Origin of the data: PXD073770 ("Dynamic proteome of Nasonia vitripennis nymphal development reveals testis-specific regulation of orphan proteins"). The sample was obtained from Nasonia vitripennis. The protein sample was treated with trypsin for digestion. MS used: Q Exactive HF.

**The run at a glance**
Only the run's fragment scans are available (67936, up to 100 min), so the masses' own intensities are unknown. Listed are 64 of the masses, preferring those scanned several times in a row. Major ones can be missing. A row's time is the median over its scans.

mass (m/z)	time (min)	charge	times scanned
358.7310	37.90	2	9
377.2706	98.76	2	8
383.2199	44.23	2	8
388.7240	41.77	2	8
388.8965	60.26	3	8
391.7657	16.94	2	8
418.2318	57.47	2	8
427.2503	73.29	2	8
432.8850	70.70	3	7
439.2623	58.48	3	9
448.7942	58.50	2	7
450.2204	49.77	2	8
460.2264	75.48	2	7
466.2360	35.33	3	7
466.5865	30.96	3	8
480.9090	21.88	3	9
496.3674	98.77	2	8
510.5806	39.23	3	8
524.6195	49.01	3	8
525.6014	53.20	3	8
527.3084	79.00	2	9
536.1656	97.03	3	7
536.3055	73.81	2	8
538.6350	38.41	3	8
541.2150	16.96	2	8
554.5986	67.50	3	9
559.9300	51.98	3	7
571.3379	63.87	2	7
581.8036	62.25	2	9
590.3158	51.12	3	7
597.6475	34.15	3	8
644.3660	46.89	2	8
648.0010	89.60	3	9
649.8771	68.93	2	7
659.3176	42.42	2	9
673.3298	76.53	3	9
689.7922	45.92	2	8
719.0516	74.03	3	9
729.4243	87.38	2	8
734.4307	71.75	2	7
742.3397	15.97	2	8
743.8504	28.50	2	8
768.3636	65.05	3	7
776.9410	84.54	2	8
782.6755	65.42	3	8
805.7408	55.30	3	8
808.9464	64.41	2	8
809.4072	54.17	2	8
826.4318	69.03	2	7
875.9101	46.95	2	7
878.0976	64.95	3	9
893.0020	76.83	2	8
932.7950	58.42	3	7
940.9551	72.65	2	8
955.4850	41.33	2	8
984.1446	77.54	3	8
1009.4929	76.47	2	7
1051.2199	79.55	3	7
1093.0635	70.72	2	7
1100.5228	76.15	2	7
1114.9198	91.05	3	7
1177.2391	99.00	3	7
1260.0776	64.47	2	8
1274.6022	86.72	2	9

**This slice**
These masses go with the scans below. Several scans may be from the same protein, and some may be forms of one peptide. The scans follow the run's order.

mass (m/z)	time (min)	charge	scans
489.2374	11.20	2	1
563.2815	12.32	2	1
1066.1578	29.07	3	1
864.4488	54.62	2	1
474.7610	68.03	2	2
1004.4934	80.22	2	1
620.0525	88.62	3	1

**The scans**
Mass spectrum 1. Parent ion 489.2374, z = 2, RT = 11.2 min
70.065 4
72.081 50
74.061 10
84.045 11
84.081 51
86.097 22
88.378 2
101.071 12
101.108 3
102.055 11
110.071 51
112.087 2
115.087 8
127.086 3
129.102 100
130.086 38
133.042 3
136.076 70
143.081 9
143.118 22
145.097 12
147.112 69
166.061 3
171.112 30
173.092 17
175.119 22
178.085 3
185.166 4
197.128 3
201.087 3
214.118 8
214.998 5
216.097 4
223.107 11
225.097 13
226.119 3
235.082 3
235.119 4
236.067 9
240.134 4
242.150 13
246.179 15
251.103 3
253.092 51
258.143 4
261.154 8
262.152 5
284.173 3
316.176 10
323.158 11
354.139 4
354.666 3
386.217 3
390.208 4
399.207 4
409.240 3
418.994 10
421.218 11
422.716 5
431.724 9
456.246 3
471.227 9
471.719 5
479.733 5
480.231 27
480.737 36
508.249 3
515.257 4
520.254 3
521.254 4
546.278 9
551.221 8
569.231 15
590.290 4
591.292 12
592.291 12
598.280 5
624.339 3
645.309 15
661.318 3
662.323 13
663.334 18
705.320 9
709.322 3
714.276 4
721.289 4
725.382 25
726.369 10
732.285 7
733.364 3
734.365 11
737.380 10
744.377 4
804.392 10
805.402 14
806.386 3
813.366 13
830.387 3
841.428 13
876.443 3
Rank 1: DHTNTYVK [very strong]
Annotation: 72.081 -> V immonium | 74.061 -> T immonium | 84.081 -> K-NH3 immonium | 101.108 -> K immonium | 110.071 -> H immonium | 129.102 -> y1-H2O | 130.086 -> y1-NH3 | 136.076 -> Y immonium | 147.112 -> y1 | 225.097 -> a2 | 235.082 -> b2-H2O | 246.179 -> y2 | 253.092 -> b2 | 354.139 -> b3 | 409.240 -> y3 | 422.716 -> y7-H2O^2 | 431.724 -> y7^2 | 480.231 -> p-H2O^2 | 551.221 -> b5-H2O | 569.231 -> b5 | 624.339 -> y5 | 714.276 -> b6-H2O | 725.382 -> y6 | 732.285 -> b6

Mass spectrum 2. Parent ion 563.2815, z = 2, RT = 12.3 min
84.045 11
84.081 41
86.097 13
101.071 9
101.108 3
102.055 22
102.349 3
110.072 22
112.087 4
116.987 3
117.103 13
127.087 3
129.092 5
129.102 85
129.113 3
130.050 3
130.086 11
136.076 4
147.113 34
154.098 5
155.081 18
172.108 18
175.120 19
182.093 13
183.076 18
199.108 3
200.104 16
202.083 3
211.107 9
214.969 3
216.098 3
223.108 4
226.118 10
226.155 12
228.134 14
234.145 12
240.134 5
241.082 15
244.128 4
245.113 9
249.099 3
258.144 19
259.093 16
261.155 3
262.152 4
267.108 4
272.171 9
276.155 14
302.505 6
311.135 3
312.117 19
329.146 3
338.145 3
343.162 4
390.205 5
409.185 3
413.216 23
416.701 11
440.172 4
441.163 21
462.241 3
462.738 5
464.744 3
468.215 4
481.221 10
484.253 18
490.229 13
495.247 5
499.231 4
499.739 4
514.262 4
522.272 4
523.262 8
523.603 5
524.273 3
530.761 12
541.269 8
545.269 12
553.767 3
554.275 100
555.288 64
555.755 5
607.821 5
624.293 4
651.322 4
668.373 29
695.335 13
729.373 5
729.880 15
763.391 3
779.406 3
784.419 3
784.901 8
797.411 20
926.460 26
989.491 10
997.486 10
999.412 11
Rank 1: QAEELAAHEK [very strong]
Annotation: 84.045 -> E-H2O immonium | 84.081 -> K-NH3 immonium | 86.097 -> L/I immonium | 101.071 -> a1 | 101.108 -> K immonium | 102.055 -> E immonium | 110.072 -> H immonium | 129.102 -> y1-H2O | 130.086 -> y1-NH3 | 147.113 -> y1 | 172.108 -> a2 | 182.093 -> b2-H2O | 183.076 -> b2-NH3 | 200.104 -> b2 | 241.082 -> int. EE-H2O | 249.099 -> int. HE-H2O | 258.144 -> y2-H2O | 259.093 -> int. EE | 267.108 -> int. HE | 276.155 -> y2 | 311.135 -> b3-H2O | 312.117 -> b3-NH3 | 329.146 -> b3 | 338.145 -> int. AHE | 390.205 -> y7-H2O^2 | 409.185 -> int. AAHE | 413.216 -> y3 | 416.701 -> b8-H2O^2 | 440.172 -> b4-H2O | 441.163 -> b4-NH3 | 481.221 -> b9-H2O^2 | 484.253 -> y4 | 490.229 -> b9^2 | 554.275 -> p-H2O^2 | 555.288 -> y5 | 624.293 -> b6-H2O | 668.373 -> y6 | 695.335 -> b7-H2O | 779.406 -> y7-H2O | 797.411 -> y7 | 926.460 -> y8 | 997.486 -> y9

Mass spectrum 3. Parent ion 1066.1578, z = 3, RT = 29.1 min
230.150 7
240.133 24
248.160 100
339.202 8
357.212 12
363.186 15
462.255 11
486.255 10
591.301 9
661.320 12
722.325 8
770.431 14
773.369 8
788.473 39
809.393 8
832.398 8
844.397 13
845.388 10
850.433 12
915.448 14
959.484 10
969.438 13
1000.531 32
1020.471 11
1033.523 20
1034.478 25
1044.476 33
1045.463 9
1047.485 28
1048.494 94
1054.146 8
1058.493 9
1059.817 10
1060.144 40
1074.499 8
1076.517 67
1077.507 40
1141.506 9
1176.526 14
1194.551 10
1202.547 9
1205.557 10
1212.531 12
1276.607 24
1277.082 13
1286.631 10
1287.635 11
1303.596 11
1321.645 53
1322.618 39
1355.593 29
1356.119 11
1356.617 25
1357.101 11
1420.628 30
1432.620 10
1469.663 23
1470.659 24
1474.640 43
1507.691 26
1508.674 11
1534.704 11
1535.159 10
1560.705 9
Rank 1: no peptide assigned

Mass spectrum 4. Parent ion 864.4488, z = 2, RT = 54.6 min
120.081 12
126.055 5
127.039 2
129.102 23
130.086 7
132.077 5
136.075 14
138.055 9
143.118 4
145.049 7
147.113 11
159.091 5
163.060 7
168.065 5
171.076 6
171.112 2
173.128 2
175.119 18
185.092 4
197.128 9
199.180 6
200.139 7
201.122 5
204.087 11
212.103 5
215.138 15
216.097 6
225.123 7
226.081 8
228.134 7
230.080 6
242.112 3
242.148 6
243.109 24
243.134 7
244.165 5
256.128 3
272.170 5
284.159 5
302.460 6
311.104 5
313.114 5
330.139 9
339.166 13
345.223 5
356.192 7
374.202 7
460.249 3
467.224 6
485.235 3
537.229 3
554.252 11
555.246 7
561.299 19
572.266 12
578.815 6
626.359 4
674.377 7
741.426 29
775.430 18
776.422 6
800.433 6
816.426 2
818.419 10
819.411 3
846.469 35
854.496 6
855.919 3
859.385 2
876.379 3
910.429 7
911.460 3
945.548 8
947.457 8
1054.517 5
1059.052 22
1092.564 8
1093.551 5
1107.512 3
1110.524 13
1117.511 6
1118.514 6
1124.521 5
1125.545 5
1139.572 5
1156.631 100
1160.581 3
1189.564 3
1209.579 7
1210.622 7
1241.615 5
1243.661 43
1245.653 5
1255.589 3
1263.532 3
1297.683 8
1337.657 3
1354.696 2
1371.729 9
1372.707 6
Rank 1: EINQSPNVATISEVAR [very strong]
Annotation: 143.118 -> int. VA-CO | 171.112 -> int. VA | 173.128 -> int. IS-CO | 175.119 -> y1 | 185.092 -> int. SP | 200.139 -> int. IN-CO | 201.122 -> int. IS | 212.103 -> int. PN | 215.138 -> a2 | 216.097 -> int. QS | 225.123 -> b2-H2O | 228.134 -> int. IN | 243.109 -> int. NQ | 243.134 -> b2 | 330.139 -> int. NQS | 339.166 -> b3-H2O | 345.223 -> y3 | 356.192 -> int. INQ | 467.224 -> b4-H2O | 485.235 -> b4 | 554.252 -> b5-H2O | 555.246 -> b5-NH3 | 561.299 -> y5 | 572.266 -> b5 | 578.815 -> y11^2 | 674.377 -> y6 | 775.430 -> y7 | 846.469 -> y8 | 1054.517 -> b10 | 1156.631 -> y11 | 1243.661 -> y12 | 1354.696 -> y13-NH3 | 1371.729 -> y13

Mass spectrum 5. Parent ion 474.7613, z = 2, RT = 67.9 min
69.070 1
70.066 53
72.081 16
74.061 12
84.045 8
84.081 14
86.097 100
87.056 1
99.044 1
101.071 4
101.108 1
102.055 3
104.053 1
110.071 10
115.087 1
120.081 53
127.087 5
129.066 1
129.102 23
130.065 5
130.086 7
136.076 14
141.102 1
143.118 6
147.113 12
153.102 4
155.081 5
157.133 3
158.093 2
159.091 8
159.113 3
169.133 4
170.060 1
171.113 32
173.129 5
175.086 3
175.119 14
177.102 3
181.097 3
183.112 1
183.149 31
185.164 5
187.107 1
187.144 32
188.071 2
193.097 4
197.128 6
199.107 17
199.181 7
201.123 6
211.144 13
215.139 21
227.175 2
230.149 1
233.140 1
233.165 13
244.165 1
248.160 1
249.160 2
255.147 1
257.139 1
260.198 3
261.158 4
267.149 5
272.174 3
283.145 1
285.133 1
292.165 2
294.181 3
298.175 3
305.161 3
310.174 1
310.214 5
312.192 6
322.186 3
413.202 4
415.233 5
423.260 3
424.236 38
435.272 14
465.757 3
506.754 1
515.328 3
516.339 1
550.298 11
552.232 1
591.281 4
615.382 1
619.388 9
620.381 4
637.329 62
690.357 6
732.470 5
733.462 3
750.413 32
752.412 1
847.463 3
Rank 1: TPLSDIFR [very strong]
Annotation: 70.066 -> P immonium | 74.061 -> a1 | 86.097 -> L/I immonium | 120.081 -> F immonium | 158.093 -> y1-NH3 | 171.113 -> a2 | 173.129 -> int. LS-CO | 175.119 -> y1 | 181.097 -> b2-H2O | 183.112 -> int. LS-H2O | 183.149 -> int. PL-CO | 199.107 -> b2 | 201.123 -> int. LS | 211.144 -> int. PL | 233.165 -> int. IF-CO | 261.158 -> int. IF | 294.181 -> b3-H2O | 298.175 -> int. PLS | 305.161 -> y2-NH3 | 312.192 -> b3 | 322.186 -> y2 | 413.202 -> int. PLSD | 415.233 -> y7-H2O^2 | 424.236 -> y7^2 | 435.272 -> y3 | 465.757 -> p-H2O^2 | 550.298 -> y4 | 637.329 -> y5 | 750.413 -> y6 | 847.463 -> y7

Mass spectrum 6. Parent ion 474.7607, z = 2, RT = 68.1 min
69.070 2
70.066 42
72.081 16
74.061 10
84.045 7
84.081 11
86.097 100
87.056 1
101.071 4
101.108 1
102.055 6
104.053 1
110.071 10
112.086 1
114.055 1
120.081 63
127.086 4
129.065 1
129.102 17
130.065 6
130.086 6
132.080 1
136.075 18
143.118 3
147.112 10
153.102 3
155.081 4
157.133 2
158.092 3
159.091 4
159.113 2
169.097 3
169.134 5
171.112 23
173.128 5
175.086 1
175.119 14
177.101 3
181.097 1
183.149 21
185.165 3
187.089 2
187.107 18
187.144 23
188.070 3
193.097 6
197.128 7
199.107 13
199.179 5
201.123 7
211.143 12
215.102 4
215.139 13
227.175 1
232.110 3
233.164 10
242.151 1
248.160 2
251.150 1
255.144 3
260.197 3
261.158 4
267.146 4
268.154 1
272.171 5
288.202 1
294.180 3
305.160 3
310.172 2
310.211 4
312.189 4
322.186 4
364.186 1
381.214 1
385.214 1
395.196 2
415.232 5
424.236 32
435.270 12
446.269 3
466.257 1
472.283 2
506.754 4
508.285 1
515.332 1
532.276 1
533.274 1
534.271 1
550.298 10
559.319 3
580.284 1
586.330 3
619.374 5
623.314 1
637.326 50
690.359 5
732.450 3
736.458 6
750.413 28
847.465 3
The same precursor as scan 5 and at about the same time. The peaks in common include that scan's y1, y2, y3, y4, y5, y6, y7 and y7^2.
Rank 1: TPLSDIFR [very strong]
Annotation: 70.066 -> P immonium | 74.061 -> a1 | 86.097 -> L/I immonium | 112.086 -> R-NH3 immonium | 120.081 -> F immonium | 158.092 -> y1-NH3 | 171.112 -> a2 | 173.128 -> int. LS-CO | 175.119 -> y1 | 181.097 -> b2-H2O | 183.149 -> int. PL-CO | 199.107 -> b2 | 201.123 -> int. LS | 211.143 -> int. PL | 233.164 -> int. IF-CO | 261.158 -> int. IF | 294.180 -> b3-H2O | 305.160 -> y2-NH3 | 312.189 -> b3 | 322.186 -> y2 | 381.214 -> b4-H2O | 415.232 -> y7-H2O^2 | 424.236 -> y7^2 | 435.270 -> y3 | 533.274 -> y4-NH3 | 550.298 -> y4 | 637.326 -> y5 | 750.413 -> y6 | 847.465 -> y7

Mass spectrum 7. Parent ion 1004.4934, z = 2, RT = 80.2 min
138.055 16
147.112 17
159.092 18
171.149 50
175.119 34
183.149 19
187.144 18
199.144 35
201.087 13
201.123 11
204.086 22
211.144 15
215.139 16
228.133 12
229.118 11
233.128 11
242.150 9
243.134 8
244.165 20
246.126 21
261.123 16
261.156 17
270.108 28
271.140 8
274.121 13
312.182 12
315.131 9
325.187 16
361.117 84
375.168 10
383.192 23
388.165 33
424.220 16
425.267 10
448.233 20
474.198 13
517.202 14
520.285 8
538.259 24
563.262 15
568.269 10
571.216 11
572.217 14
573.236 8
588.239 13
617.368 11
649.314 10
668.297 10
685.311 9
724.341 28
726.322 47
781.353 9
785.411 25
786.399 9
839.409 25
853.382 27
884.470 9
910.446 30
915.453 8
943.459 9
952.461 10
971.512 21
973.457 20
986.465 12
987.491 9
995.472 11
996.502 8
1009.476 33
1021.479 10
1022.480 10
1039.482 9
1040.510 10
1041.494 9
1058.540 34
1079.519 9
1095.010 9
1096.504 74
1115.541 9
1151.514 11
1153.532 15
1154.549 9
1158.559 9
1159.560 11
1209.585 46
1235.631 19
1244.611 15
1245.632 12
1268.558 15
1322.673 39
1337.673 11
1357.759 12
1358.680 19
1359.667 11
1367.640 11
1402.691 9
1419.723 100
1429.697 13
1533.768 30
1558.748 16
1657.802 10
Rank 1: AEC[Carbamidomethyl]INPIISGVEWNYGGK as its M+1 isotope [very strong]
Annotation: 147.112 -> y1 | 159.092 -> W immonium | 201.087 -> b2 | 261.156 -> y3 | 325.187 -> int. INP | 361.117 -> b3 | 388.165 -> int. C[Carbamidomethyl]IN | 424.220 -> y4 | 474.198 -> b4 | 538.259 -> y5 | 571.216 -> b5-NH3 | 572.217 -> b5-NH3 iso1 | 588.239 -> b5 | 724.341 -> y6 | 781.353 -> b7-NH3 | 853.382 -> y7 | 952.461 -> y8 | 995.472 -> p-NH3^2 | 1009.476 -> y9 | 1096.504 -> y10 | 1209.585 -> y11 | 1322.673 -> y12 | 1402.691 -> y13-NH3 | 1419.723 -> y13 | 1533.768 -> y14

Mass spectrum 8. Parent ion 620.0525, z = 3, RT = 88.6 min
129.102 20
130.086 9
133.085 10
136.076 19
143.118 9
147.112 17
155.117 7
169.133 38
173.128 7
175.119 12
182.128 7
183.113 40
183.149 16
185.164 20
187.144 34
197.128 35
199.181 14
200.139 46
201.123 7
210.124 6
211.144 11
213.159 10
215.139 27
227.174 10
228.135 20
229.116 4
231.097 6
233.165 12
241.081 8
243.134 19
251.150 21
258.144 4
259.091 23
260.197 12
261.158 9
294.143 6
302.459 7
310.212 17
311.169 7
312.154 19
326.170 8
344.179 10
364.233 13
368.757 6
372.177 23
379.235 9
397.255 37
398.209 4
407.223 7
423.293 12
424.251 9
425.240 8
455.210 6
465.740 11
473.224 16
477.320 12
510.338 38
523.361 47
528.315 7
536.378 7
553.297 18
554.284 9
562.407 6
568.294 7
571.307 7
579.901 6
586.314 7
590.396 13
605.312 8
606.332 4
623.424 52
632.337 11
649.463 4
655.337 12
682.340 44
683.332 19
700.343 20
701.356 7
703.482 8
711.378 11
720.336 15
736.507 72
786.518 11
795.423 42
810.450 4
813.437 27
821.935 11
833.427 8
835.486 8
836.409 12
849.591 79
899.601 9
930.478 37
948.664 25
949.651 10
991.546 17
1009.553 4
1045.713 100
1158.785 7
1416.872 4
Rank 1: QVTLEELPVILILHLK [very strong]
Annotation: 129.102 -> y1-H2O | 130.086 -> y1-NH3 | 147.112 -> y1 | 169.133 -> int. PV-CO | 173.128 -> int. VT-CO | 183.113 -> int. VT-H2O | 183.149 -> int. LP-CO | 185.164 -> int. VI-CO | 187.144 -> int. TL-CO | 197.128 -> int. PV | 199.181 -> int. IL-CO | 200.139 -> a2 | 201.123 -> int. VT | 210.124 -> b2-H2O | 211.144 -> int. LP | 213.159 -> int. VI | 215.139 -> int. TL | 227.174 -> int. IL | 228.135 -> b2 | 231.097 -> int. EE-CO | 241.081 -> int. EE-H2O | 243.134 -> int. LE | 251.150 -> int. LH | 259.091 -> int. EE | 260.197 -> y2 | 310.212 -> int. LPV | 311.169 -> b3-H2O | 312.154 -> b3-NH3 | 326.170 -> int. TLE-H2O | 344.179 -> int. TLE | 364.233 -> int. ILH | 368.757 -> y6^2 | 372.177 -> int. LEE | 397.255 -> y3 | 423.293 -> int. LPVI | 424.251 -> b4-H2O | 425.240 -> b4-NH3 | 473.224 -> int. TLEE | 477.320 -> int. LILH | 510.338 -> y4 | 523.361 -> y9^2 | 536.378 -> int. PVILI | 553.297 -> b5-H2O | 554.284 -> b5-NH3 | 571.307 -> b5 | 579.901 -> y10^2 | 623.424 -> y5 | 649.463 -> int. PVILIL | 682.340 -> b6-H2O | 683.332 -> b6-NH3 | 700.343 -> b6 | 736.507 -> y6 | 795.423 -> b7-H2O | 813.437 -> b7 | 849.591 -> y7 | 948.664 -> y8 | 991.546 -> b9-H2O | 1009.553 -> b9 | 1045.713 -> y9 | 1158.785 -> y10 | 1416.872 -> y12

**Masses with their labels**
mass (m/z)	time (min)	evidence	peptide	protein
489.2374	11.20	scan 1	DHTNTYVK	Ectonucleoside triphosphate diphosphohydrolase 5 (A0A7M7HDF3)
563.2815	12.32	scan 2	QAEELAAHEK	Ectonucleoside triphosphate diphosphohydrolase 5 (A0A7M7HDF3)
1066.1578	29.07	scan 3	not assigned	-
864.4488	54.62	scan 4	EINQSPNVATISEVAR	ubiquitinyl hydrolase 1 (A0A7M7ISG9)
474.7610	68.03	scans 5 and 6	TPLSDIFR	ubiquitinyl hydrolase 1 (A0A7M7ISG9)
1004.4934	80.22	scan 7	AEC[Carbamidomethyl]INPIISGVEWNYGGK as its M+1 isotope	Ectonucleoside triphosphate diphosphohydrolase 5 (A0A7M7HDF3)
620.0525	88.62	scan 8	QVTLEELPVILILHLK	ubiquitinyl hydrolase 1 (A0A7M7ISG9)

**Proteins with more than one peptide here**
- Scans 1, 2 and 7: 3 peptides of Ectonucleoside triphosphate diphosphohydrolase 5 (100678150, A0A7M7HDF3). These scans cover residues 19-26, 268-277 and 336-353 of its 508 residues.
- Scans 4, 5, 6 and 8: 3 peptides of ubiquitinyl hydrolase 1 (100114334, A0A7M7ISG9). These scans cover residues 413-428, 729-736 and 800-815 of its 936 residues.